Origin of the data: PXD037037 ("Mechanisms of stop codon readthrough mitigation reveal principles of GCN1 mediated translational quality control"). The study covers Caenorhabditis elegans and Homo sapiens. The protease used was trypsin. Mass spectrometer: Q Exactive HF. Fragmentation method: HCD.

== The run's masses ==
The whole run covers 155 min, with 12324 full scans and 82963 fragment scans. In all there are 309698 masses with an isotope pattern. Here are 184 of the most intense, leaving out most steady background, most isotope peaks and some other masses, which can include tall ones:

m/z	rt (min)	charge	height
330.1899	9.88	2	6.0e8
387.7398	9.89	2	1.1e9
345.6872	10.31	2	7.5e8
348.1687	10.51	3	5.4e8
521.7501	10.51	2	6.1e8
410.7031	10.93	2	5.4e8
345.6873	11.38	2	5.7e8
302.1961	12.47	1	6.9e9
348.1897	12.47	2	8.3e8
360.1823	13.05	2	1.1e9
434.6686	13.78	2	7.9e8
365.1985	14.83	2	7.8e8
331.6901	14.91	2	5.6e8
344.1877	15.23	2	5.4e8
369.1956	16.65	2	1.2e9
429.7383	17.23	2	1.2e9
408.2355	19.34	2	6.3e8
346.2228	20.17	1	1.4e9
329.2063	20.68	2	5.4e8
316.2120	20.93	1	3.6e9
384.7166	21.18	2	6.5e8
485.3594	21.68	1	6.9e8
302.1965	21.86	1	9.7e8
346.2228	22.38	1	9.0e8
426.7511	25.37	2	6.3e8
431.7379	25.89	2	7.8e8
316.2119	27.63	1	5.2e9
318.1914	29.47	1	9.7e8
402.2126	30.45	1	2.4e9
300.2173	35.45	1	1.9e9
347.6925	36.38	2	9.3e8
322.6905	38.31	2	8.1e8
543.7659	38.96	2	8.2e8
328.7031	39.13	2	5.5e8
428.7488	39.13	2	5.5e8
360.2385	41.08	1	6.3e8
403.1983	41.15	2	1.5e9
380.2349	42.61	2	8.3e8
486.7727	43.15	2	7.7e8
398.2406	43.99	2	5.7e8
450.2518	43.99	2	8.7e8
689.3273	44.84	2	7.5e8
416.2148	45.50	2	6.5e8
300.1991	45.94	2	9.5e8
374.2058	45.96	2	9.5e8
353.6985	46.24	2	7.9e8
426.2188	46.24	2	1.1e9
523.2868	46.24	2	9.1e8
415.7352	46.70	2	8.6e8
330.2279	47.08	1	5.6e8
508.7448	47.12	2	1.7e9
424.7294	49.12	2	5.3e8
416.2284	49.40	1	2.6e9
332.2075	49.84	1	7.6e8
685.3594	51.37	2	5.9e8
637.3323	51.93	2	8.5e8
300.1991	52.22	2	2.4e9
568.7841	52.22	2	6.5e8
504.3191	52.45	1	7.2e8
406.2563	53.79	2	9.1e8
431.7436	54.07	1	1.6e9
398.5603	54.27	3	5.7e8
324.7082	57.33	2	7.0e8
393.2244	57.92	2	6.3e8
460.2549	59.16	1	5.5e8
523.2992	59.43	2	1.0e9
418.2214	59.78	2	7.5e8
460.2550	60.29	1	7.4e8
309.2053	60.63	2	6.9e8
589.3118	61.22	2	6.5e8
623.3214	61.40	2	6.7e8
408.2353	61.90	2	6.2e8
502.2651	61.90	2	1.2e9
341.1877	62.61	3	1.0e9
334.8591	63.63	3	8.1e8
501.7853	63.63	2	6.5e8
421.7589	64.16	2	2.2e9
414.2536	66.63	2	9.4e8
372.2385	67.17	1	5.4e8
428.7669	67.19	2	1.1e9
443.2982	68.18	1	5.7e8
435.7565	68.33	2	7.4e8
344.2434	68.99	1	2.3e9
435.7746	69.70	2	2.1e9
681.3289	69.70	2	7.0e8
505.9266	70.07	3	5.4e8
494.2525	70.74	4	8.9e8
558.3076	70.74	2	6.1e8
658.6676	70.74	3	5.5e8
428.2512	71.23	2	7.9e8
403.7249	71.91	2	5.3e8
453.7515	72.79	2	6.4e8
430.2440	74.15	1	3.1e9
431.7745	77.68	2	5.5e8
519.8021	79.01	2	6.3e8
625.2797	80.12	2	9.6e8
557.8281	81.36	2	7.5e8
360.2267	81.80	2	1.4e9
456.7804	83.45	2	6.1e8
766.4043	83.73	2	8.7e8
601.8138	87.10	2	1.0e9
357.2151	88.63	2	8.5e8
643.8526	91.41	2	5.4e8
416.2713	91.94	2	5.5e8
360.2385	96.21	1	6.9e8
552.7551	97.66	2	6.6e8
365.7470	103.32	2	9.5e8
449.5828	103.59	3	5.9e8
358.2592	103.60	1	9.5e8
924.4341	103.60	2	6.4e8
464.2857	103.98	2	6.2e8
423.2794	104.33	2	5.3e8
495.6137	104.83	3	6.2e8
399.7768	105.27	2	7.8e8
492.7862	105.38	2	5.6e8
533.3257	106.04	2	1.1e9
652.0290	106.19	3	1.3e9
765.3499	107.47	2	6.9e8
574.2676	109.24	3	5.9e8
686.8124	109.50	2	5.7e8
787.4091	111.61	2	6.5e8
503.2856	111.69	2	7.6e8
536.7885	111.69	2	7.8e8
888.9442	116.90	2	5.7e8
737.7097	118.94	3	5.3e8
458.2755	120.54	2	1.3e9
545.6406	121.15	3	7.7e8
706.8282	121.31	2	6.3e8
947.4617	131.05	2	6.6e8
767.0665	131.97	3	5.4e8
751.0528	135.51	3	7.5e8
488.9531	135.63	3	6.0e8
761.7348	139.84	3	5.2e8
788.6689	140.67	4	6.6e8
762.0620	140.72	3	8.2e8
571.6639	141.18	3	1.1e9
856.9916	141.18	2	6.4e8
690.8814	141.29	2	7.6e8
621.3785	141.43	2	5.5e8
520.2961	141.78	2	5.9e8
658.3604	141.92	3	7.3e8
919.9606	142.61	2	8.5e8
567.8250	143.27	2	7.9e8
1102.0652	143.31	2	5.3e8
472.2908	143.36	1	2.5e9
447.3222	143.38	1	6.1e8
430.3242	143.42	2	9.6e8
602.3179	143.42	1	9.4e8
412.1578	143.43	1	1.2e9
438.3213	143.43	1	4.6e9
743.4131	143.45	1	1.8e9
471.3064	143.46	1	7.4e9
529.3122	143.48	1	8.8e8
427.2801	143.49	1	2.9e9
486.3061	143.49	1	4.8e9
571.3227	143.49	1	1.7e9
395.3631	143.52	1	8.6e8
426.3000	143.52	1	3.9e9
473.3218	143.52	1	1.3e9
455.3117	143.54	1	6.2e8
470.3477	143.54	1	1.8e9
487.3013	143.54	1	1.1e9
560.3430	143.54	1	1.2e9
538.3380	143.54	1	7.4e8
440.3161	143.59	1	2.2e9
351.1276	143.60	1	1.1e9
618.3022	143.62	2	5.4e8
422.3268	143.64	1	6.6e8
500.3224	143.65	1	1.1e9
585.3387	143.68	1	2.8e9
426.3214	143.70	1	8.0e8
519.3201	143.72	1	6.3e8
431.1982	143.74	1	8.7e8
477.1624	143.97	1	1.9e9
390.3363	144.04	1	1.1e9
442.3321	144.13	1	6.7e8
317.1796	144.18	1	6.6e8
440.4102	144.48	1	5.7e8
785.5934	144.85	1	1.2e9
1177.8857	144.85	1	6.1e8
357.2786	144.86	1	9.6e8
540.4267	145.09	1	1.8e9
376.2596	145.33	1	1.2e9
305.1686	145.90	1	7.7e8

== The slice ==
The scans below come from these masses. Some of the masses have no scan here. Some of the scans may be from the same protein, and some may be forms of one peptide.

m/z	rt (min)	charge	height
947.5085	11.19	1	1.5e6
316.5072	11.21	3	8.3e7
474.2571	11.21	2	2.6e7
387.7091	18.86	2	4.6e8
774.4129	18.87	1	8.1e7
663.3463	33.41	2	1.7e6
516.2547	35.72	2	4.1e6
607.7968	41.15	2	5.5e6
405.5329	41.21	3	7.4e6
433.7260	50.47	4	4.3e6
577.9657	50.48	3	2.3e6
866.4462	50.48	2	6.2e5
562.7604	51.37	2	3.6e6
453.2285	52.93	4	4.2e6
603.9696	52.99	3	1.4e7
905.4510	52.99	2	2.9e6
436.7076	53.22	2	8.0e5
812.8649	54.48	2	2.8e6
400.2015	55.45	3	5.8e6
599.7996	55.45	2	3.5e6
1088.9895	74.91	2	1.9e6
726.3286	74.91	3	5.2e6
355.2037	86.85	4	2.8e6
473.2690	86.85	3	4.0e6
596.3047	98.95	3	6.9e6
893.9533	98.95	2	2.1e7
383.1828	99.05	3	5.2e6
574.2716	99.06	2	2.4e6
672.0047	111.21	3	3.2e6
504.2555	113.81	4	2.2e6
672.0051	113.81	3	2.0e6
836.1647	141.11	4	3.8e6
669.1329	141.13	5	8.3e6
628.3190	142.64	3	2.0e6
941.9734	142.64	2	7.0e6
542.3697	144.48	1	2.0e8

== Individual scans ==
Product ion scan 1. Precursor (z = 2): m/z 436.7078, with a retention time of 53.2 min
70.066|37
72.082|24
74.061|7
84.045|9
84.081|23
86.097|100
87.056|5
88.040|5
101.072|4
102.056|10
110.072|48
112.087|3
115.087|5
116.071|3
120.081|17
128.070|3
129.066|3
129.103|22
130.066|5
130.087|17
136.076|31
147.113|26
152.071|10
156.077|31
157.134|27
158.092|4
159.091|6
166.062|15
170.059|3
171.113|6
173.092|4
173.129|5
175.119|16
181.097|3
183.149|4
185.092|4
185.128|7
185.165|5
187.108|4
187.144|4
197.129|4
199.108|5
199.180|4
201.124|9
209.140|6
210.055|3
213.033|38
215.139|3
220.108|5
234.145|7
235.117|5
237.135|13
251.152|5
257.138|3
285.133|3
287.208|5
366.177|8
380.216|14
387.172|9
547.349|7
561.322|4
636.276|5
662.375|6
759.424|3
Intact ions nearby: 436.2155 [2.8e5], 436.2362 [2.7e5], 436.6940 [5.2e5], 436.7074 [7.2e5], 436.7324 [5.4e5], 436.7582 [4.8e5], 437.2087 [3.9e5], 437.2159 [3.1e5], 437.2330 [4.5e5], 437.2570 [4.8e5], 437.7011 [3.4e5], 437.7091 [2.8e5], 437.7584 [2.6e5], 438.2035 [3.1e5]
Matches: no confident match

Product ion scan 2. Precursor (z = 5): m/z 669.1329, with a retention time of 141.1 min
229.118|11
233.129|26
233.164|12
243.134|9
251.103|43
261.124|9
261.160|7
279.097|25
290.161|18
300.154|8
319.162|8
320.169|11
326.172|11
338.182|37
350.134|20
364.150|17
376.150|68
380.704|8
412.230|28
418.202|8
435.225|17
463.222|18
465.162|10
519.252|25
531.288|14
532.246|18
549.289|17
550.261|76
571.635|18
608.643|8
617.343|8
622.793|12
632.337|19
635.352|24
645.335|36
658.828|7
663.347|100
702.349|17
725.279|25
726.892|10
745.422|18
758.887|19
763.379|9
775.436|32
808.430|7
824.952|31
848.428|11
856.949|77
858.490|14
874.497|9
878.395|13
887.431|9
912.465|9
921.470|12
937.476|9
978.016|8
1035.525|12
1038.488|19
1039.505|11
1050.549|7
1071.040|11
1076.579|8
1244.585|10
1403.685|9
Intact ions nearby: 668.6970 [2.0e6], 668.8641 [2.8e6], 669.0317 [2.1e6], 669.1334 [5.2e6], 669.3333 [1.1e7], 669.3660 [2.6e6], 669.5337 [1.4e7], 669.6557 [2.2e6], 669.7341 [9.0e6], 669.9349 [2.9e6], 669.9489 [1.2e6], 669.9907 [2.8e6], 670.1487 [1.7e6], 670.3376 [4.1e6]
Matches:
- HSLPDLPYDYADLEPVISHEIM[Oxidation]QLHHQK [99%]
From: Superoxide dismutase [Mn] 1, mitochondrial (sod-2, P31161)
Labelled peaks: 663.347: b6 | 856.949: y14++ | 550.261: b5 | 376.150: int(PYD) | 251.103: int(YD-CO) | 338.182: b3 | 645.335: b6-H2O | 824.952: y14-CH4SO++ | 412.230: y3 | 233.129: int(PY-CO) | 279.097: int(YD) | 725.279: int(PYDYAD) | 635.352: a6 | 350.134: int(DYA) | 758.887: y12++ | 1038.488: b9 | 571.635: y14+++ | 532.246: b5-H2O | 702.349: y11++ | 549.289: y4 | 1035.525: y17++ | 921.470: y15++ | 229.118: int(DL) | 848.428: y14-NH3++ | 1071.040: y18++ | 326.172: int(LPD) | 320.169: b3-H2O | 465.162: int(DYAD) | 726.892: y12-CH4SO++ | 243.134: int(LE) | 912.465: y15-H2O++ | 937.476: y7 | 1403.685: y11 | 261.124: int(PY) | 978.016: y16++ | 380.704: b7++ | 300.154: int(ADL) | 1050.549: y8 | 658.828: y10++
Likely also present: FTDVVPVFLDGK/2 at m/z 668.86, with 319.162: y3 | 364.150: b3 | 463.222: b4 | 775.436: y7

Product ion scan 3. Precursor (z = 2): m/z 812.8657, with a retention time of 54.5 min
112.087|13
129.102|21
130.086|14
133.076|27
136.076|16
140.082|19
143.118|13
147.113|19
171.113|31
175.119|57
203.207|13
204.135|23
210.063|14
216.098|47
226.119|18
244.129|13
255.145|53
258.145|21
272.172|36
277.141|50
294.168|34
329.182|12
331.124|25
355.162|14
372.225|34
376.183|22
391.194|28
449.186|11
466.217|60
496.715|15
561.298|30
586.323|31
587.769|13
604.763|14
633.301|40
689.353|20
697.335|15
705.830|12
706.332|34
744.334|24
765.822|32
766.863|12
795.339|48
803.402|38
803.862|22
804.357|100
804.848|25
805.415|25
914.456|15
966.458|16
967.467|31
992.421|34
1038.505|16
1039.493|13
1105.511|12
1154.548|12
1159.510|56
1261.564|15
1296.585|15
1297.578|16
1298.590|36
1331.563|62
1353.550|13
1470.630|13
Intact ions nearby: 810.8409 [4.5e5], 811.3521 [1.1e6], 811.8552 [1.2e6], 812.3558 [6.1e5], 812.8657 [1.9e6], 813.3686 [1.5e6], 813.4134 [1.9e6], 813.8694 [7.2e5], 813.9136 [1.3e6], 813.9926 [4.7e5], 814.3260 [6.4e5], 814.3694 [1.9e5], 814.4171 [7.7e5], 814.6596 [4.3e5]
Matches: no confident match

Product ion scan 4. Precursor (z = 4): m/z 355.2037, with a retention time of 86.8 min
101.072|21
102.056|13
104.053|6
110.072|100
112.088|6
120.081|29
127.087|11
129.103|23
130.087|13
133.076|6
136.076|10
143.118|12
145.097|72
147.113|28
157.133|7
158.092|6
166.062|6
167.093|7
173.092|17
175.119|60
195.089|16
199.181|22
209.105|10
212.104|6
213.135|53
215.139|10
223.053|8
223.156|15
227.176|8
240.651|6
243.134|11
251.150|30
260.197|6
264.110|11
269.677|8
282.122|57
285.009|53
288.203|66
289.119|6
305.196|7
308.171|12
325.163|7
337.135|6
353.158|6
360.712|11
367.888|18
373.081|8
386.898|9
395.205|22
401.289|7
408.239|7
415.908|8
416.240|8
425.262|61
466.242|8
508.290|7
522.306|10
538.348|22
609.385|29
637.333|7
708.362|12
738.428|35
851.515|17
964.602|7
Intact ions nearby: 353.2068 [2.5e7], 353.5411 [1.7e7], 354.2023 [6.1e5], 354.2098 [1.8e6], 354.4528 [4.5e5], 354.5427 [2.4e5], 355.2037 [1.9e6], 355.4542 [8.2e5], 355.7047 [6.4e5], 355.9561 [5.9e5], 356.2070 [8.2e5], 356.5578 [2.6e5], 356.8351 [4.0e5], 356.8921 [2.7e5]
Matches:
- TASGHLIEALHLR [99%]
From: AMP deaminase (ampd-1, A0A2C9C377)
Labelled peaks: 110.072: imm H | 145.097: a2 | 288.203: y2 | 425.262: y3 | 175.119: y1 | 282.122: int(SGH) | 213.135: y3++ | 738.428: y6 | 251.150: int(HL) | 609.385: y5 | 538.348: y4 | 395.205: int(SGHL) | 199.181: int(LI-CO) | 367.888: y9+++ | 173.092: b2 | 851.515: y7 | 195.089: int(GH) | 223.156: int(HL-CO) | 102.056: imm E | 308.171: int(GHL) | 243.134: int(IE) | 360.712: y6-H2O++ | 264.110: int(SGH-H2O) | 215.139: int(IE-CO) | 386.898: y10+++ | 227.176: int(LI) | 416.240: y11+++ isotope | 415.908: y11+++ | 269.677: y4++ | 167.093: int(GH-CO) | 305.196: y5++ | 964.602: y8 | 408.239: y3-NH3 | 353.158: int(ASGH) | 158.092: y1-NH3 | 112.088: imm R-NH3

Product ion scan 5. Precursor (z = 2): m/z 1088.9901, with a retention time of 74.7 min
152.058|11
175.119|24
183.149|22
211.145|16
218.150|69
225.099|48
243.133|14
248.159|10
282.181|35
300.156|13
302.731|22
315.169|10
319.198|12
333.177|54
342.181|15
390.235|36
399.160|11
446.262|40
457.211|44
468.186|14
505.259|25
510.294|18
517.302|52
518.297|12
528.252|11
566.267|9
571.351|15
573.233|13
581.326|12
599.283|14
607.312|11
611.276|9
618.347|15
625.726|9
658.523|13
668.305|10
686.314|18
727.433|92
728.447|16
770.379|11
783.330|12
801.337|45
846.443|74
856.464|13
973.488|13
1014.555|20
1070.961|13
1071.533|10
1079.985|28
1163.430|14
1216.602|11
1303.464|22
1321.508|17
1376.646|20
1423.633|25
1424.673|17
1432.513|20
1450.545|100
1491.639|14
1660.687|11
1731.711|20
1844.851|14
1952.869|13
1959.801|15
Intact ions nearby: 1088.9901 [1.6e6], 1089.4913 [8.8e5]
Matches:
- HSSSSSLDC[Carbamidomethyl]SDSAEPIAIDAK [99%]
From: Transmembrane 9 superfamily member (tag-123, O17388)
Labelled peaks: 1450.545: b14 | 727.433: y7 | 218.150: y2 | 333.177: y3 | 517.302: y5 | 225.099: b2 | 801.337: b8 | 446.262: y4 | 282.181: int(PIA) | 1079.985: precursor-H2O++ | 183.149: int(PI-CO) | 1303.464: b13-H2O | 1731.711: b17 | 1376.646: y13 | 1432.513: b14-H2O | 1014.555: y10 | 686.314: b7 | 510.294: int(PIAID) | 1321.508: b13 | 211.145: int(PI) | 1959.801: b19 | 1491.639: y14 | 468.186: b5-H2O | 1163.430: b11 | 300.156: int(AID) | 1952.869: y19 | 856.464: y8 | 573.233: b6 | 783.330: b8-H2O | 581.326: int(PIAIDA) | 1660.687: b16 | 399.160: b4 | 1216.602: y12 | 315.169: y3-H2O | 668.305: b7-H2O | 625.726: b12++

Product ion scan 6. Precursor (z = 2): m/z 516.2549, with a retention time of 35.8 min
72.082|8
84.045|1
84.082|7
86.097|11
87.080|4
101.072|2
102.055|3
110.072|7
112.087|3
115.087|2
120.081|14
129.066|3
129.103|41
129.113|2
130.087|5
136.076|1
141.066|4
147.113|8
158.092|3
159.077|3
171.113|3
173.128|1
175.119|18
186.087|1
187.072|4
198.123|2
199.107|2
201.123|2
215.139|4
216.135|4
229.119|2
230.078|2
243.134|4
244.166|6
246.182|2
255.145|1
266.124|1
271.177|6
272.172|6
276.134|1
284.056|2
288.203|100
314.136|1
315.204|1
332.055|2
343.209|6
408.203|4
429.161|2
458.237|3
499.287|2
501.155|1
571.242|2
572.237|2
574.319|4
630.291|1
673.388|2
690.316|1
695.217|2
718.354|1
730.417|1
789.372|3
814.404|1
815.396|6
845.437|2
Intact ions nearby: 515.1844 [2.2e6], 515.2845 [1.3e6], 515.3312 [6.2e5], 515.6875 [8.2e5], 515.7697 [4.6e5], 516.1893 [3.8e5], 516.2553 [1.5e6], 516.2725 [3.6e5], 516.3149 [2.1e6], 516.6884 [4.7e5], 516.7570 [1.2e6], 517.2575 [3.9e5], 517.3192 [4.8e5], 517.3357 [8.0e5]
Matches:
- LEVEEGEAR [90%]
From: Coiled-coil domain-containing protein (CELE_Y73E7A.1, Q9GUM1)
Labelled peaks: 175.119: y1 | 86.097: imm L/I | 72.082: imm V | 215.139: a2 | 243.134: b2 | 112.087: imm R-NH3 | 789.372: y7 | 102.055: imm E | 158.092: y1-NH3 | 129.113: imm R | 84.045: imm E-H2O | 690.316: y6

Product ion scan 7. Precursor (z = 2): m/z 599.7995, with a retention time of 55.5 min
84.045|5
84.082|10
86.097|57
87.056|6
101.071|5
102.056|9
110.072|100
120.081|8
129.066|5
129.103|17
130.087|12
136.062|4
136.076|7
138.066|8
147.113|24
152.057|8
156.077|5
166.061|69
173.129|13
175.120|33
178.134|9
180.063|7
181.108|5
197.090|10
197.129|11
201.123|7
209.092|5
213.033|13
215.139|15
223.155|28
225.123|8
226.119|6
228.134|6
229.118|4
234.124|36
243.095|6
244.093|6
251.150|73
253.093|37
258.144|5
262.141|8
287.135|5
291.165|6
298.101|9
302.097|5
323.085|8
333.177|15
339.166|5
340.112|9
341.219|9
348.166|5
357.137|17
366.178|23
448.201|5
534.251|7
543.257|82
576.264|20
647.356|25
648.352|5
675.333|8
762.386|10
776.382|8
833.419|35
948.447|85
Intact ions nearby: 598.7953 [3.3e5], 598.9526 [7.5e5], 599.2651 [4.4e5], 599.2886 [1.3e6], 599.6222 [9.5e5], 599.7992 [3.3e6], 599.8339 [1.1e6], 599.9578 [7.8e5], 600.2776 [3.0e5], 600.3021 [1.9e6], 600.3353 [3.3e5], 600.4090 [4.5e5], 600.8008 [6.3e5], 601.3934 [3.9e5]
Matches:
- IHDADMLVER [99%]
From: Aspartate--tRNA ligase, cytoplasmic (dars-1, Q03577)
Labelled peaks: 110.072: imm H | 948.447: y8 | 543.257: y9++ | 251.150: b2 | 86.097: imm L/I | 253.093: int(HD) | 833.419: y7 | 175.120: y1 | 223.155: a2 | 647.356: y5 | 366.178: b3 | 762.386: y6 | 102.056: imm E | 201.123: int(VE-CO) | 534.251: y9-H2O++ | 302.097: int(DAD) | 84.045: imm E-H2O | 348.166: b3-H2O | 287.135: y2-NH3 | 229.118: int(VE)

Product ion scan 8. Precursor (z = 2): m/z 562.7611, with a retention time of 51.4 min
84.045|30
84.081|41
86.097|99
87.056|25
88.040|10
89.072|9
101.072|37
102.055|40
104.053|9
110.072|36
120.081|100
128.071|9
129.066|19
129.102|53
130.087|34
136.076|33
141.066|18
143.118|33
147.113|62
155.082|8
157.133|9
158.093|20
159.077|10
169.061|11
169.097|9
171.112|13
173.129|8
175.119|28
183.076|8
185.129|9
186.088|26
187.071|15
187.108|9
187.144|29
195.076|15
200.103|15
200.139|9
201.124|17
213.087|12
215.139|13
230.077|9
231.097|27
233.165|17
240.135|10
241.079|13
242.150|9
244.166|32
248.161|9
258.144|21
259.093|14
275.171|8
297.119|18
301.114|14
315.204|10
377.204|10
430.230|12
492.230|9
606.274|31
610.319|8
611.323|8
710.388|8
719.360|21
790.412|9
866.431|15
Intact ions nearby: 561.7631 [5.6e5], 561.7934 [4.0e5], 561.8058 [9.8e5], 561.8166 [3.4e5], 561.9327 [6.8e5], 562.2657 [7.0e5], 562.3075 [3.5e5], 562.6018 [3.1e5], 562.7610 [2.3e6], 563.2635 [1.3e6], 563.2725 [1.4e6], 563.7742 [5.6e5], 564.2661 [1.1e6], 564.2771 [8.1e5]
Matches:
- EEFLNDTEK [99%]
From: AMP deaminase (ampd-1, A0A2C9C377)
Labelled peaks: 120.081: imm F | 86.097: imm L/I | 147.113: y1 | 129.102: y1-H2O | 84.081: imm K-NH3 | 102.055: a1 | 130.087: y1-NH3 | 606.274: y5 | 84.045: imm E-H2O | 231.097: a2 | 87.056: imm N | 719.360: y6 | 258.144: y2-H2O | 866.431: y7 | 259.093: b2 | 241.079: b2-H2O | 377.204: y3 | 88.040: imm D | 492.230: y4

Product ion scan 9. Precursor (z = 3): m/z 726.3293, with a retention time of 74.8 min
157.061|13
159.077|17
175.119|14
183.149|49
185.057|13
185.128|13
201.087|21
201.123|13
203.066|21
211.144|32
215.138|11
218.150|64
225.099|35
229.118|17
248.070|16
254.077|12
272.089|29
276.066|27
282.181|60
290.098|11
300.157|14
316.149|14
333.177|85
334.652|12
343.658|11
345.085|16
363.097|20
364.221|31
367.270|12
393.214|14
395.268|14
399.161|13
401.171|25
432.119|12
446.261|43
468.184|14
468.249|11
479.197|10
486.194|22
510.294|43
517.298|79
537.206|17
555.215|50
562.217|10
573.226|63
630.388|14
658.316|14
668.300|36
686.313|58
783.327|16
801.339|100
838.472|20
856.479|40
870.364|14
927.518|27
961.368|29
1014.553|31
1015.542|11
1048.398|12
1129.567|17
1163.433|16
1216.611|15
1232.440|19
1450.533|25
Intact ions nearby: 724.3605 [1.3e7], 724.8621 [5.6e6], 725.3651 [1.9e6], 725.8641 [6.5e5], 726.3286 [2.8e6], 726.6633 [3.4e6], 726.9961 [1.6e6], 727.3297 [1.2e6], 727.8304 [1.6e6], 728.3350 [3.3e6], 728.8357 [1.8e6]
The same neutral mass as scan 5, in a different charge state and at about the same time. Recurring here: scan 5's b14, y2, y3, y4, y5, y8, y10 and y12.
Matches:
- HSSSSSLDC[Carbamidomethyl]SDSAEPIAIDAK [99%]
From: Transmembrane 9 superfamily member (tag-123, O17388)
Labelled peaks: 801.339: b8 | 333.177: y3 | 517.298: y5 | 218.150: y2 | 573.226: b6 | 282.181: int(PIA) | 686.313: b7 | 555.215: b6-H2O | 183.149: int(PI-CO) | 446.261: y4 | 510.294: int(PIAID) | 856.479: y8 | 668.300: b7-H2O | 225.099: b2 | 211.144: int(PI) | 1014.553: y10 | 364.221: y7++ | 961.368: b9 | 272.089: int(SDS-H2O) | 927.518: y9 | 276.066: int(DC[Carbamidomethyl]) | 1450.533: b14 | 401.171: b8++ | 486.194: b5 | 203.066: int(SD) | 201.087: int(AE) | 363.097: int(DC[Carbamidomethyl]S) | 838.472: y8-H2O | 1232.440: b12-H2O | 1129.567: y11 | 229.118: int(LD) | 159.077: int(SA) | 1163.433: b11 | 345.085: int(DC[Carbamidomethyl]S-H2O) | 248.070: int(C[Carbamidomethyl]S) | 783.327: b8-H2O | 1216.611: y12 | 630.388: y6 | 316.149: y3-NH3 | 468.184: b5-H2O | 658.316: a7 | 300.157: int(AID) | 395.268: int(PIAI) | 201.123: y2-NH3 | 185.057: int(SD-H2O) | 185.128: int(IA) | 399.161: b4 | 334.652: b7-H2O++ | 1048.398: b10 | 290.098: int(SDS) | 343.658: b7++

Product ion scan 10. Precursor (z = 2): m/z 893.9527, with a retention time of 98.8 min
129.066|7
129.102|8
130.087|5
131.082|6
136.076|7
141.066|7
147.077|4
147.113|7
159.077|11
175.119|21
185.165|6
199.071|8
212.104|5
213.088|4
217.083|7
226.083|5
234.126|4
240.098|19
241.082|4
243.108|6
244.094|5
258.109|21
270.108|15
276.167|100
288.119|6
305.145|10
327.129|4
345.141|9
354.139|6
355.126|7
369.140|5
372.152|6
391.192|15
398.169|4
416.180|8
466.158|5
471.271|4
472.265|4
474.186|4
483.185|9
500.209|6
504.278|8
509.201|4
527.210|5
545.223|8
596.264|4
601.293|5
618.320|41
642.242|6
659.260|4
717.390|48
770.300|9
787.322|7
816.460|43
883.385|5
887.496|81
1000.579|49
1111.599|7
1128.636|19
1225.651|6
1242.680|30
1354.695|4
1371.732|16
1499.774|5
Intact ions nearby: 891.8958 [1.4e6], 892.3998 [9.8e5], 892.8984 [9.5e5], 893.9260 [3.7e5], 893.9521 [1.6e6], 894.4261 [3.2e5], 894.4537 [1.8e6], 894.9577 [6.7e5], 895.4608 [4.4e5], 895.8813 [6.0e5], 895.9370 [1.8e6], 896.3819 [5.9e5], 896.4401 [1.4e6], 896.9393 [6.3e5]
Matches:
- ASEQENQLAVVNLDTR [99%]
From: Aspartate--tRNA ligase, cytoplasmic (dars-1, Q03577)
Labelled peaks: 276.167: y2 | 887.496: y8 | 1000.579: y9 | 717.390: y6 | 816.460: y7 | 618.320: y5 | 1242.680: y11 | 258.109: int(EQ) | 175.119: y1 | 1128.636: y10 | 240.098: int(EQ-H2O) | 1371.732: y12 | 270.108: b3-H2O | 391.192: y3 | 159.077: b2 | 770.300: b7-NH3 | 345.141: int(SEQ) | 199.071: int(SE-H2O) | 504.278: y4 | 416.180: b4 | 545.223: b5 | 217.083: int(SE) | 141.066: b2-H2O | 787.322: b7 | 131.082: a2 | 354.139: int(QEN-H2O) | 243.108: int(NQ) | 288.119: b3 | 500.209: int(QENQ) | 372.152: int(QEN) | 1225.651: y11-NH3 | 642.242: b6-NH3 | 883.385: b8-NH3 | 601.293: y5-NH3 | 244.094: int(EN) | 226.083: int(EN-H2O) | 527.210: b5-H2O | 1499.774: y13 | 659.260: b6 | 327.129: int(SEQ-H2O) | 398.169: b4-H2O | 1354.695: y12-NH3 | 474.186: int(SEQE)

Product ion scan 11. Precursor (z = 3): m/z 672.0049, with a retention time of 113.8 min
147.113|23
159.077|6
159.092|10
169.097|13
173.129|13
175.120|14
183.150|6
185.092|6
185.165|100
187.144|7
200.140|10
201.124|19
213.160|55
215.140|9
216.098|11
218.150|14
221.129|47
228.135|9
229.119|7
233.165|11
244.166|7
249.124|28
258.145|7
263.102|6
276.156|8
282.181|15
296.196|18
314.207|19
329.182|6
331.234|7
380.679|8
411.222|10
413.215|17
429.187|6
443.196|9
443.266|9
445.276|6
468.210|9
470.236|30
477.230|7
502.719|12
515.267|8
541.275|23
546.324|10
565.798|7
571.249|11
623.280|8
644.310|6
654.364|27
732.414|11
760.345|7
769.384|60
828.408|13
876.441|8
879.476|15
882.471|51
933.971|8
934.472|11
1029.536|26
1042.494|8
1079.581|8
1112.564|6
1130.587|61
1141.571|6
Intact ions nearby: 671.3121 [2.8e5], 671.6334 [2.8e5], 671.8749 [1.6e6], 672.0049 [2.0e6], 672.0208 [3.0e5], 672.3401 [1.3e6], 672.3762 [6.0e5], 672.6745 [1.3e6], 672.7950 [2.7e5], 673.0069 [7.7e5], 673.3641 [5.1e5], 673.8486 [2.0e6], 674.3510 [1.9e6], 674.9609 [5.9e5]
Matches:
- FN[Deamidated]GGGHINHSIFWTNLAK [99%]
From: Superoxide dismutase [Mn] 1, mitochondrial (sod-2, P31161) (or a close relative)
Labelled peaks: 147.113: y1 | 314.207: y3-NH3 | 201.124: y2-NH3 | 879.476: y7 | 218.150: y2 | 502.719: b10-H2O++ | 934.472: y17++ isotope | 159.092: imm W | 200.140: y2-H2O | 546.324: y5 | 468.210: b9++ | 933.971: y17++ | 1079.581: y9 | 331.234: y3 | 445.276: y4 | 263.102: b2

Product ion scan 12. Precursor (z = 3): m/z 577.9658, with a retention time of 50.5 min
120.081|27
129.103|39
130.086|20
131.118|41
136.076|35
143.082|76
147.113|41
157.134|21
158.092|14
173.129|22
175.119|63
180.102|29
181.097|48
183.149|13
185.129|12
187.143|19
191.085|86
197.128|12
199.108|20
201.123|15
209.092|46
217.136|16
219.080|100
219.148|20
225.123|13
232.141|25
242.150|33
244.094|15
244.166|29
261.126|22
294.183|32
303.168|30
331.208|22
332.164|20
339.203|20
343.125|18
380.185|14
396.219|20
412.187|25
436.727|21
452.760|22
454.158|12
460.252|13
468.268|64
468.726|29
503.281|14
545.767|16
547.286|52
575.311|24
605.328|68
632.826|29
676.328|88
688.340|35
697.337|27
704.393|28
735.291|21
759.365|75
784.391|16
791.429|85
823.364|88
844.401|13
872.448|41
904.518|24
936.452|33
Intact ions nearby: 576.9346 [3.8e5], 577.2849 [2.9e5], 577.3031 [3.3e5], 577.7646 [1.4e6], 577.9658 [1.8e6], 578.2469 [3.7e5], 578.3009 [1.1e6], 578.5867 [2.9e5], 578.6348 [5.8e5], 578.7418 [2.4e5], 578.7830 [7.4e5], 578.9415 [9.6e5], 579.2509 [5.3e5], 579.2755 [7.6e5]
Matches:
- EPLQDGSTISVHGHVR [99%]
From: Galectin (lec-10, G5EBV4)
Labelled peaks: 791.429: y7 | 605.328: y5 | 468.268: y4 | 175.119: y1 | 209.092: b2-H2O | 688.340: y13-NH3++ | 303.168: y5++ | 632.826: y12++ | 704.393: y6 | 575.311: y11++ | 904.518: y8 | 452.760: y8++ | 199.108: a2 | 396.219: y7++ | 339.203: int(PLQ) | 158.092: y1-NH3 | 503.281: y9++

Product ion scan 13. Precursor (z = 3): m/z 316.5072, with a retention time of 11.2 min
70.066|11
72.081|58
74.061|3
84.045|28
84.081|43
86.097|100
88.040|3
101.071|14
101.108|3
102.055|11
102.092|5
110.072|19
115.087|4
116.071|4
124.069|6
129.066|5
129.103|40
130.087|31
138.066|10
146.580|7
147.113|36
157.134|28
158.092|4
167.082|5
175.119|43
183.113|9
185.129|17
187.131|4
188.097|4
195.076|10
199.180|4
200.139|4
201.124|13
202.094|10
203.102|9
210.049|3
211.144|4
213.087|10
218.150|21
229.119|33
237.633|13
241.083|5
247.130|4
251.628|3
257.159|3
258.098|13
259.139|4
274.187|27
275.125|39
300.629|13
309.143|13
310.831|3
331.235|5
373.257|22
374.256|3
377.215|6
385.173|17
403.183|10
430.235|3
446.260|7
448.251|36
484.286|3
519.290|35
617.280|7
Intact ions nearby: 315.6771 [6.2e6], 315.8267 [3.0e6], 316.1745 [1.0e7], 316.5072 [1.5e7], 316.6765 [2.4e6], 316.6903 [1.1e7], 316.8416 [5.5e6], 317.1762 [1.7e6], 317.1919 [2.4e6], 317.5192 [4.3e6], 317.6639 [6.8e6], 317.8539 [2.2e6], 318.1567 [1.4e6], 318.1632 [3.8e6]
Matches:
- HHQVDLAK [99%]
From: Aspartate--tRNA ligase, cytoplasmic (dars-1, Q03577)
Labelled peaks: 86.097: imm L/I | 72.081: imm V | 84.081: imm K-NH3 | 129.103: y1-H2O | 275.125: b2 | 147.113: y1 | 229.119: int(DL) | 130.087: y1-NH3 | 157.134: int(LA-CO) | 84.045: imm Q-NH3 | 218.150: y2 | 110.072: imm H | 385.173: b3-H2O | 185.129: int(LA) | 101.071: imm Q | 201.124: y2-NH3 | 309.143: b5++ | 300.629: b5-NH3++ | 403.183: b3 | 138.066: b2++ | 202.094: b3++ | 446.260: y4 | 617.280: b5 | 331.235: y3 | 247.130: a2 | 200.139: y2-H2O | 88.040: imm D | 101.108: imm K | 251.628: b4++ | 310.831: precursor-NH3+++ | 74.061: y1++

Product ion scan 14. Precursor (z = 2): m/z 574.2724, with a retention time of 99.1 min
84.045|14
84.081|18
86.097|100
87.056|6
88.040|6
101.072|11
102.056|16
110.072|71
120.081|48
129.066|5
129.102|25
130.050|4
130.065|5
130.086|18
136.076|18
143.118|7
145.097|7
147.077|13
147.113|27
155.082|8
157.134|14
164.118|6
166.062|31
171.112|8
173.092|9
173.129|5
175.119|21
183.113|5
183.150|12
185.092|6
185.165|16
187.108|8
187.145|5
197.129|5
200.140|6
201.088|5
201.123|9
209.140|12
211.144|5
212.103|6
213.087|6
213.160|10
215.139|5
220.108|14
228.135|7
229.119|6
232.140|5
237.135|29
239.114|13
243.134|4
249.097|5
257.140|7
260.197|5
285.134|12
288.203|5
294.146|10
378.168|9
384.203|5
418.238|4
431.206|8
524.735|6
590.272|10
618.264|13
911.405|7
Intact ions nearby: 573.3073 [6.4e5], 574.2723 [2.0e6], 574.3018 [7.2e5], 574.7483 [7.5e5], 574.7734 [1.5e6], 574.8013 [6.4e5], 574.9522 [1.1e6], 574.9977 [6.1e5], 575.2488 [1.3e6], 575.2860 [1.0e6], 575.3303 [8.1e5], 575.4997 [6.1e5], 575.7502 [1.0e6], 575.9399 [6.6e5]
Matches:
- VHFEGFHFQ [85%]
From: Galectin (lec-10, G5EBV4)
Labelled peaks: 110.072: imm H | 120.081: imm F | 237.135: b2 | 102.056: imm E | 84.045: imm E-H2O | 147.077: y1 | 618.264: y5-NH3 | 209.140: a2 | 101.072: imm Q | 294.146: y2 | 431.206: y3 | 911.405: y7 | 524.735: y8++ | 129.066: y1-H2O | 384.203: b3 | 130.050: y1-NH3

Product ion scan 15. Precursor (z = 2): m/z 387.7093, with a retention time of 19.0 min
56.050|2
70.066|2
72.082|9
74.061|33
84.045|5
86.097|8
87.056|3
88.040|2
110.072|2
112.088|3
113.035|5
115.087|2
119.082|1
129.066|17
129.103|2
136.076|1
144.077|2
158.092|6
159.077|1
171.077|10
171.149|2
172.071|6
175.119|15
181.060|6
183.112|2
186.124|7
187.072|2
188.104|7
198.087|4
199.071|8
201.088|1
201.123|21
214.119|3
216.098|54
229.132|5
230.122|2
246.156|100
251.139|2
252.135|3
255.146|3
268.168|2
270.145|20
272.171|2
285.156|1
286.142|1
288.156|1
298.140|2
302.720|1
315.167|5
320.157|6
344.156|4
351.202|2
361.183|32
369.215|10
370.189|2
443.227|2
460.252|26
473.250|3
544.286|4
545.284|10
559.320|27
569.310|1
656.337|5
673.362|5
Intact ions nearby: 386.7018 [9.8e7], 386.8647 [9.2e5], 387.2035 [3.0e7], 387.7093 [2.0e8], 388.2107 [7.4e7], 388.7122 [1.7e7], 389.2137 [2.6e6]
Matches:
- TNVVDAR [99%]
From: Conserved secreted protein (stha-3, Q9XWS6)
Labelled peaks: 246.156: y2 | 216.098: b2 | 74.061: a1 | 361.183: y3 | 559.320: y5 | 460.252: y4 | 175.119: y1 | 72.082: imm V | 199.071: b2-NH3 | 186.124: int(NV-CO) | 188.104: a2 | 158.092: y1-NH3 | 673.362: y6 | 229.132: y2-NH3 | 315.167: b3 | 656.337: y6-NH3 | 198.087: b2-H2O | 344.156: y3-NH3 | 87.056: imm N | 112.088: imm R-NH3 | 214.119: int(NV) | 298.140: b3-NH3 | 88.040: imm D | 187.072: int(DA) | 443.227: y4-NH3 | 286.142: int(VDA) | 159.077: int(DA-CO)

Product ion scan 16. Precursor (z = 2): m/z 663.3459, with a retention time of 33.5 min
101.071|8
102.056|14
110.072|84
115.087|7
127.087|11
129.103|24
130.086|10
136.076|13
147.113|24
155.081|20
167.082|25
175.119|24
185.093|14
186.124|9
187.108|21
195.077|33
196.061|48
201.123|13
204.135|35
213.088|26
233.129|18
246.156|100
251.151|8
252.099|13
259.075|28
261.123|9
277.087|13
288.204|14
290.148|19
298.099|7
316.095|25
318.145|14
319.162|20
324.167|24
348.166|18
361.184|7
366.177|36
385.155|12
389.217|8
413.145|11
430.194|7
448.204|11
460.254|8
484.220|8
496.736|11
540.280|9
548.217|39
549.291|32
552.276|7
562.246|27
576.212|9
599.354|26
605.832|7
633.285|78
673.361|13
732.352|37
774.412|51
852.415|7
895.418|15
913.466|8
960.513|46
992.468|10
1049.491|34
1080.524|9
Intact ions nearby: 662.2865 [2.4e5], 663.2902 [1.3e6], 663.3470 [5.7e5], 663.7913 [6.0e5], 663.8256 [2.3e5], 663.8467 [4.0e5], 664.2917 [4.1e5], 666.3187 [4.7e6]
Compared with scan 15, this peptide measures about 551.27 Da heavier. Shared peaks include scan 15's y1, y2, y3, y4 and y6.
Matches:
- DLHK[Carboxymethyl]TNVVDAR [75%]
From: Conserved secreted protein (stha-3, Q9XWS6), if the peptide is right
Labelled peaks: 246.156: y2 | 110.072: imm H | 774.412: y7 | 960.513: y8 | 366.177: b3 | 549.291: y9++ | 175.119: y1 | 348.166: b3-H2O | 673.361: y6 | 201.123: a2 | 540.280: y9-H2O++ | 1080.524: b9 | 460.254: y4 | 605.832: y10++ | 552.276: b4 | 361.184: y3

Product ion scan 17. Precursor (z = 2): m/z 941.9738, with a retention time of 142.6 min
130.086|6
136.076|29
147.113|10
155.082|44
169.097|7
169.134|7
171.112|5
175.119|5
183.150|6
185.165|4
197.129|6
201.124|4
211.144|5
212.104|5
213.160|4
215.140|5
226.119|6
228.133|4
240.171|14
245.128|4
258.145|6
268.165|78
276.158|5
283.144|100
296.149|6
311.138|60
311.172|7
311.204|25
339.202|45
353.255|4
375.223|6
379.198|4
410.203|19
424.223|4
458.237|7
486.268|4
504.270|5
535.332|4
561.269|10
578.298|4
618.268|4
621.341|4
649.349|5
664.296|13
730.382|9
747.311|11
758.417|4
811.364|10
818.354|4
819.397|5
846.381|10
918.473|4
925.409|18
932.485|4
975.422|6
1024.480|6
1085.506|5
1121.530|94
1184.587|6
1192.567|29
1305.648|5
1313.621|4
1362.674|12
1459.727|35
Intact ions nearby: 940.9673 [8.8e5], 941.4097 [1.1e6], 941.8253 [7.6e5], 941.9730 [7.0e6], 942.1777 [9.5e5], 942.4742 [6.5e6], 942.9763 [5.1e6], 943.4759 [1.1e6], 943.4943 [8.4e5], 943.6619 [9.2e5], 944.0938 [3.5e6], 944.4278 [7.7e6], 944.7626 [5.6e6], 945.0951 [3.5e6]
Matches:
- FYLPGLAPVNFC[Carbamidomethyl]EVEK [99%]
From: Transmembrane 9 superfamily member (tag-123, O17388)
Labelled peaks: 283.144: a2 | 1121.530: y9 | 268.165: int(LPG) | 311.138: b2 | 339.202: int(PGLA) | 155.082: int(PG) | 1459.727: y13 | 1192.567: y10 | 136.076: imm Y | 925.409: y7 | 664.296: y5 | 1362.674: y12 | 747.311: int(PVNFC[Carbamidomethyl]E) | 811.364: y6 | 147.113: y1 | 561.269: y9++ | 458.237: int(PVNF) | 311.172: int(PVN) | 169.097: int(AP) | 169.134: int(PV-CO) | 183.150: int(LP-CO) | 258.145: y2-H2O | 375.223: y3 | 197.129: int(PV) | 130.086: y1-NH3 | 1024.480: y8 | 211.144: int(LP) | 276.158: y2 | 504.270: y4 | 171.112: int(GL) | 1305.648: y11 | 578.298: b5 | 618.268: int(PVNFC[Carbamidomethyl]) | 424.223: b3

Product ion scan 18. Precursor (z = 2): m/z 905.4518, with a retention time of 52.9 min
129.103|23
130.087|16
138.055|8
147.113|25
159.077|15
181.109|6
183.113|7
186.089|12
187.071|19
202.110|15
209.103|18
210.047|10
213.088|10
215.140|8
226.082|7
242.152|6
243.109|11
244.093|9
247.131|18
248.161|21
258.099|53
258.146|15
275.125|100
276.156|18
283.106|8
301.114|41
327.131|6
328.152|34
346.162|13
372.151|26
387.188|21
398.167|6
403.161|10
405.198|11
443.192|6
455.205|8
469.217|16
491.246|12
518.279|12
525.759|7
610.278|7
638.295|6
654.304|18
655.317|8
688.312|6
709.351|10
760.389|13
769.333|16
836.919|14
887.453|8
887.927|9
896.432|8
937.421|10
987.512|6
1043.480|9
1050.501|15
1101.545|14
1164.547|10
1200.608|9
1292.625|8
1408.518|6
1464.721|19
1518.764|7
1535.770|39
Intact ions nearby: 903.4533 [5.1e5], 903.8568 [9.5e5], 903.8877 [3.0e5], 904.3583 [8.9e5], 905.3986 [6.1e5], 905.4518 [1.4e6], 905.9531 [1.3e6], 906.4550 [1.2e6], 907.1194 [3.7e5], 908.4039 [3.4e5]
Matches:
- HHATYVNNLNQIEEK [99%]
From: Superoxide dismutase [Mn] 1, mitochondrial (sod-2, P31161) (or a close relative)
Labelled peaks: 275.125: b2 | 1535.770: y13 | 328.152: b3-H2O | 147.113: y1 | 129.103: y1-H2O | 387.188: y3-H2O | 1464.721: y12 | 276.156: y2 | 247.131: a2 | 209.103: int(HA) | 130.087: y1-NH3 | 469.217: b8++ | 258.146: y2-H2O | 1050.501: b9 | 836.919: y14++ | 1101.545: y9 | 346.162: b3 | 760.389: y6 | 518.279: y4 | 405.198: y3 | 243.109: int(NQ) | 709.351: b6 | 937.421: b8 | 1164.547: b10 | 1200.608: y10 | 1292.625: b11 | 896.432: precursor-H2O++ | 525.759: b9++ | 610.278: b5 | 1518.764: y13-NH3 | 987.512: y8 | 242.152: int(QI) | 181.109: int(HA-CO) | 638.295: b11-NH3++

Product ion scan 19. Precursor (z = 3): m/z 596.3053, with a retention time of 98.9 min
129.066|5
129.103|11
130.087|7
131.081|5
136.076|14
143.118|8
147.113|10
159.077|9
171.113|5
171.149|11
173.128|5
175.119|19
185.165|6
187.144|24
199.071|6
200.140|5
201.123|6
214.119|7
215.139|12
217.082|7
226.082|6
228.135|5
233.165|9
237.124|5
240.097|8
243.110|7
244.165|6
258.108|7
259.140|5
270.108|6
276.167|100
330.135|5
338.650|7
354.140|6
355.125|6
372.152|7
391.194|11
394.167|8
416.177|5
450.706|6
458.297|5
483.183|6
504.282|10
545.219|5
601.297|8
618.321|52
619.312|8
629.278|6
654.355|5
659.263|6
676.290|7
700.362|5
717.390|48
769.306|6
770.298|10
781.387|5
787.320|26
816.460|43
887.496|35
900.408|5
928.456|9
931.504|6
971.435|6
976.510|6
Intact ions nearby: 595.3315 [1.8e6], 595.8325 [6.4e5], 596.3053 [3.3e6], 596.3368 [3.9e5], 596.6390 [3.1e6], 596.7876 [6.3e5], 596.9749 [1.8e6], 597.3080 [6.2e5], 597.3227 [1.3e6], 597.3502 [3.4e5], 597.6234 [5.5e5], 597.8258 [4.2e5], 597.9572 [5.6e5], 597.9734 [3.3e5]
Same neutral mass as scan 10, in a different charge state and at about the same time. The peaks in common include scan 10's y1, y2, y3, y4, y5, y6, y7 and y8.
Matches:
- ASEQENQLAVVNLDTR [99%]
From: Aspartate--tRNA ligase, cytoplasmic (dars-1, Q03577)
Labelled peaks: 276.167: y2 | 618.321: y5 | 717.390: y6 | 816.460: y7 | 887.496: y8 | 787.320: b7 | 175.119: y1 | 391.194: y3 | 770.298: b7-NH3 | 504.282: y4 | 159.077: b2 | 601.297: y5-NH3 | 143.118: int(AV-CO) | 240.097: int(EQ-H2O) | 258.108: int(EQ) | 372.152: int(QEN) | 214.119: int(VN) | 217.082: int(SE) | 243.110: int(NQ) | 354.140: int(QEN-H2O) | 971.435: b9 | 659.263: b6 | 270.108: b3-H2O | 199.071: int(SE-H2O) | 769.306: b7-H2O | 900.408: b8 | 131.081: a2 | 171.113: int(AV) | 700.362: y6-NH3 | 545.219: b5 | 416.177: b4 | 228.135: int(NL) | 259.140: y2-NH3 | 200.140: int(NL-CO)

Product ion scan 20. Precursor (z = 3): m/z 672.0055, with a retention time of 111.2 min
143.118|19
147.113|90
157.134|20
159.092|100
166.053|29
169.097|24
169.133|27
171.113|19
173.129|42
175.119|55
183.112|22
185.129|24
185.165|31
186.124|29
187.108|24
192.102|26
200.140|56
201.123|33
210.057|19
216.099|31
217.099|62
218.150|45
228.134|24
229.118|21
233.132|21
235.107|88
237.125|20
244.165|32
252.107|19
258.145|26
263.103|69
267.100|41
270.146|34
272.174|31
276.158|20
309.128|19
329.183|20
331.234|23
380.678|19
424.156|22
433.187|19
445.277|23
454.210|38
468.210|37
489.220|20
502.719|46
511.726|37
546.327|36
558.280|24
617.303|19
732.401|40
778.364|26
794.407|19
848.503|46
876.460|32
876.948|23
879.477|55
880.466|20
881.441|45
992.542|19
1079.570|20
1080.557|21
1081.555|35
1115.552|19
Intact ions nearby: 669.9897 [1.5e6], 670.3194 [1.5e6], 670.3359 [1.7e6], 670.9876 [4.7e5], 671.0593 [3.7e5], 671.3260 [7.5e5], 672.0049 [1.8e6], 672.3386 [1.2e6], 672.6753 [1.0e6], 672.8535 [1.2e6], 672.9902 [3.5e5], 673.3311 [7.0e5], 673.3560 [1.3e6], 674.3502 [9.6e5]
The same precursor as scan 11, but 3 min earlier. Recurring here: that scan's b2, b9++, y1, y2, y3, y4, y5 and y7.
Matches:
- FN[Deamidated]GGGHINHSIFWTNLAK [98%]
From: Superoxide dismutase [Mn] 1, mitochondrial (sod-2, P31161) (or a close relative)
Labelled peaks: 159.092: imm W | 147.113: y1 | 235.107: a2 | 263.103: b2 | 200.140: y2-H2O | 879.477: y7 | 502.719: b10-H2O++ | 218.150: y2 | 732.401: y6 | 468.210: b9++ | 511.726: b10++ | 546.327: y5 | 201.123: y2-NH3 | 876.460: y16++ | 445.277: y4 | 331.234: y3 | 329.183: int(TNL) | 309.128: int(GGGH) | 252.107: int(GGH)

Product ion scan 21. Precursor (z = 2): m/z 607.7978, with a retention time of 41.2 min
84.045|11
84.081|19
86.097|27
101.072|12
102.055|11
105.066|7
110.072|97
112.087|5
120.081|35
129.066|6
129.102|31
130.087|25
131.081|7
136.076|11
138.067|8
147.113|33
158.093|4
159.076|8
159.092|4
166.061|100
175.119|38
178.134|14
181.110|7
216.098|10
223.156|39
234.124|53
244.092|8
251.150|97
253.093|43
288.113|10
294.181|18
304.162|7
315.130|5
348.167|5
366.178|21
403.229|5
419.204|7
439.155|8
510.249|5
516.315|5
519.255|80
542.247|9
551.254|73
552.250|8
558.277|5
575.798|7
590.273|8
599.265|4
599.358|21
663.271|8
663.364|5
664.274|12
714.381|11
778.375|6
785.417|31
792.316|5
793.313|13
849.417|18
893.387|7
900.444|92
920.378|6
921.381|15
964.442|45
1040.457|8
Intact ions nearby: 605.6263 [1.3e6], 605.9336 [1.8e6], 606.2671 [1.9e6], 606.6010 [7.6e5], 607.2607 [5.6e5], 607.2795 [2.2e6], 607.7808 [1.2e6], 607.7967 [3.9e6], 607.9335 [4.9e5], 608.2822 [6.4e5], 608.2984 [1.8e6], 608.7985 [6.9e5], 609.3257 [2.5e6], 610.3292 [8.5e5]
Against scan 7, this peptide measures about 16.00 Da heavier. Shared peaks include scan 7's b2, b3 and y1. Moved by the same mass, divided by the ion's charge: that scan's y6 to 778.375, y7 to 849.417, y8 to 964.442, y9++ to 551.254.
Matches:
- IHDADM[Oxidation]LVER [99%]
From: Aspartate--tRNA ligase, cytoplasmic (dars-1, Q03577)
Labelled peaks: 251.150: b2 | 110.072: imm H | 900.444: y8-CH4SO | 519.255: y9-CH4SO++ | 551.254: y9++ | 964.442: y8 | 223.156: a2 | 175.119: y1 | 785.417: y7-CH4SO | 86.097: imm L/I | 366.178: b3 | 849.417: y7 | 102.055: imm E | 84.045: imm E-H2O | 714.381: y6-CH4SO | 542.247: y9-H2O++ | 439.155: int(HDAD) | 575.798: precursor-CH4SO++ | 304.162: y2 | 419.204: b4-H2O | 778.375: y6 | 516.315: y4 | 403.229: y3 | 112.087: imm R-NH3 | 348.167: b3-H2O | 158.093: y1-NH3

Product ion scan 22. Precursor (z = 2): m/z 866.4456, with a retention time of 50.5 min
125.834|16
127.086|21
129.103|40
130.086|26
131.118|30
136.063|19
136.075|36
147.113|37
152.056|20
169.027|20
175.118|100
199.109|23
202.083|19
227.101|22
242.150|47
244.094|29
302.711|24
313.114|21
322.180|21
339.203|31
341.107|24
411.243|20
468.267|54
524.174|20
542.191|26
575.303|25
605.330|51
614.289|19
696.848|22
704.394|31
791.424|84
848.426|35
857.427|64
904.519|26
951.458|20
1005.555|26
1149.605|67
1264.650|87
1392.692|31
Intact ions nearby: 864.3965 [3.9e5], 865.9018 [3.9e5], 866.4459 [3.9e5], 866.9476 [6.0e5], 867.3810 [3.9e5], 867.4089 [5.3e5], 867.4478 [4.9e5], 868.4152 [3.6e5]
Same neutral mass as scan 12, at another charge and at about the same time. The peaks in common include that scan's y1, y4, y5, y6, y7, y8 and y11++.
Matches:
- EPLQDGSTISVHGHVR [99%]
From: Galectin (lec-10, G5EBV4)
Labelled peaks: 175.118: y1 | 1264.650: y12 | 791.424: y7 | 1149.605: y11 | 857.427: precursor-H2O++ | 468.267: y4 | 605.330: y5 | 242.150: int(LQ) | 339.203: int(PLQ) | 1392.692: y13 | 704.394: y6 | 244.094: int(QD) | 1005.555: y9 | 904.519: y8 | 575.303: y11++ | 199.109: a2 | 227.101: b2 | 696.848: y13++ | 322.180: b3-H2O | 411.243: y3

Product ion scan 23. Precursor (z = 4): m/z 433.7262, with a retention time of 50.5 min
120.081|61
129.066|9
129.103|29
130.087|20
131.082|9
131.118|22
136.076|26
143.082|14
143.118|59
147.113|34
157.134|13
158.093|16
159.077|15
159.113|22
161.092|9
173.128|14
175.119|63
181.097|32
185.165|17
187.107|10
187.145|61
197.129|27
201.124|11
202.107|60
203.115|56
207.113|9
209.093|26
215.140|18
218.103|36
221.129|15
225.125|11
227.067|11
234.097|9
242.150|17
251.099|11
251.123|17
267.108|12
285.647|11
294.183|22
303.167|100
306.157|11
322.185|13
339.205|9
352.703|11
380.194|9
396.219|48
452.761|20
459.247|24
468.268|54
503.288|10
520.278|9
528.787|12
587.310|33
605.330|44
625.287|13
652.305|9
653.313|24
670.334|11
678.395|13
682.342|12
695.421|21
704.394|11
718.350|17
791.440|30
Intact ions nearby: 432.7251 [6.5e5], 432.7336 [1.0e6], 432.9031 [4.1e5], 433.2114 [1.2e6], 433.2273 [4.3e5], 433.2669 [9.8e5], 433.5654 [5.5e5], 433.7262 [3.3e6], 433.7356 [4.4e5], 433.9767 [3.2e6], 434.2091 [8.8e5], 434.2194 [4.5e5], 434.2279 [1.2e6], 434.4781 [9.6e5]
The same neutral mass as scan 12, at another charge and at about the same time. Shared peaks include scan 12's y4, y5, y5++, y6, y7, y7++, y8++ and y9++.
Matches:
- EPLQDGSTISVHGHVR [90%]
From: Galectin (lec-10, G5EBV4)
Labelled peaks: 303.167: y5++ | 175.119: y1 | 468.268: y4 | 396.219: y7++ | 605.330: y5 | 791.440: y7 | 209.093: b2-H2O | 452.761: y8++ | 158.093: y1-NH3 | 704.394: y6 | 352.703: y6++ | 503.288: y9++ | 339.205: int(PLQ)

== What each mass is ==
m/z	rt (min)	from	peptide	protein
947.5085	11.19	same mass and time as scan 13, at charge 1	HHQVDLAK	dars-1
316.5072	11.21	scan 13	HHQVDLAK	dars-1
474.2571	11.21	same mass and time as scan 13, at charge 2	HHQVDLAK	dars-1
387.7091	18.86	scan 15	TNVVDAR	stha-3
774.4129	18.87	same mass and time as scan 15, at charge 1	TNVVDAR	stha-3
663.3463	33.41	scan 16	DLHK[Carboxymethyl]TNVVDAR (uncertain)	stha-3, if the peptide is right
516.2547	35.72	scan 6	LEVEEGEAR	Coiled-coil domain-containing protein (Q9GUM1)
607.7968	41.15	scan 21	IHDADM[Oxidation]LVER	dars-1
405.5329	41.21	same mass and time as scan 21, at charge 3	IHDADM[Oxidation]LVER	dars-1
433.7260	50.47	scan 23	EPLQDGSTISVHGHVR	lec-10
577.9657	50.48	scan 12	EPLQDGSTISVHGHVR	lec-10
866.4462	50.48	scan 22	EPLQDGSTISVHGHVR	lec-10
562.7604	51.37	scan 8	EEFLNDTEK	ampd-1
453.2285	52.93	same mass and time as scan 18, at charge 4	HHATYVNNLNQIEEK	sod-2 (or a close relative)
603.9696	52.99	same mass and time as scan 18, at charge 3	HHATYVNNLNQIEEK	sod-2 (or a close relative)
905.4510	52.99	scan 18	HHATYVNNLNQIEEK	sod-2 (or a close relative)
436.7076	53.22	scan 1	unknown	-
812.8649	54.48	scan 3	unknown	-
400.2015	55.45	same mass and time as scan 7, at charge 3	IHDADMLVER	dars-1
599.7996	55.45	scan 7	IHDADMLVER	dars-1
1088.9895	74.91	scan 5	HSSSSSLDC[Carbamidomethyl]SDSAEPIAIDAK	tag-123
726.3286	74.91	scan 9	HSSSSSLDC[Carbamidomethyl]SDSAEPIAIDAK	tag-123
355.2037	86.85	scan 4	TASGHLIEALHLR	ampd-1
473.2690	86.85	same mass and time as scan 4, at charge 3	TASGHLIEALHLR	ampd-1
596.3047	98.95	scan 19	ASEQENQLAVVNLDTR	dars-1
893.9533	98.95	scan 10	ASEQENQLAVVNLDTR	dars-1
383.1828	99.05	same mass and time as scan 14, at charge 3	VHFEGFHFQ	lec-10
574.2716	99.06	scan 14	VHFEGFHFQ	lec-10
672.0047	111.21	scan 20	FN[Deamidated]GGGHINHSIFWTNLAK	sod-2 (or a close relative)
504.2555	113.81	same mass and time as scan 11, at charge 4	FN[Deamidated]GGGHINHSIFWTNLAK	sod-2 (or a close relative)
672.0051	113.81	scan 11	FN[Deamidated]GGGHINHSIFWTNLAK	sod-2 (or a close relative)
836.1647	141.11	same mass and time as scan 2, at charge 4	HSLPDLPYDYADLEPVISHEIM[Oxidation]QLHHQK	sod-2
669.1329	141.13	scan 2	HSLPDLPYDYADLEPVISHEIM[Oxidation]QLHHQK	sod-2
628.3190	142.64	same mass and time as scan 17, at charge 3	FYLPGLAPVNFC[Carbamidomethyl]EVEK	tag-123
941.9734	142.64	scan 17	FYLPGLAPVNFC[Carbamidomethyl]EVEK	tag-123
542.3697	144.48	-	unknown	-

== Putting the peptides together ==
- Scans 2, 11, 18 and 20: 3 peptides of Superoxide dismutase [Mn] 1, mitochondrial (sod-2, P31161). These scans cover residues 26-68 and 90-107 of its 221 residues. 2 of the peptides could also come from a close relative.
- Scans 4 and 8: 2 peptides of AMP deaminase (ampd-1, A0A2C9C377). These scans cover residues 316-328 and 438-446 of its 948 residues.
- Scans 5, 9 and 17: 2 peptides of Transmembrane 9 superfamily member (tag-123, O17388). These scans cover residues 23-38 and 234-254 of its 655 residues.
- Scans 7, 10, 13, 19 and 21: 3 peptides of Aspartate--tRNA ligase, cytoplasmic (dars-1, Q03577). These scans cover residues 194-209, 462-471 and 474-481 of its 531 residues.
- Scans 12, 14, 22 and 23: 2 peptides of Galectin (lec-10, G5EBV4). These scans cover residues 17-32 and 135-143 of its 192 residues.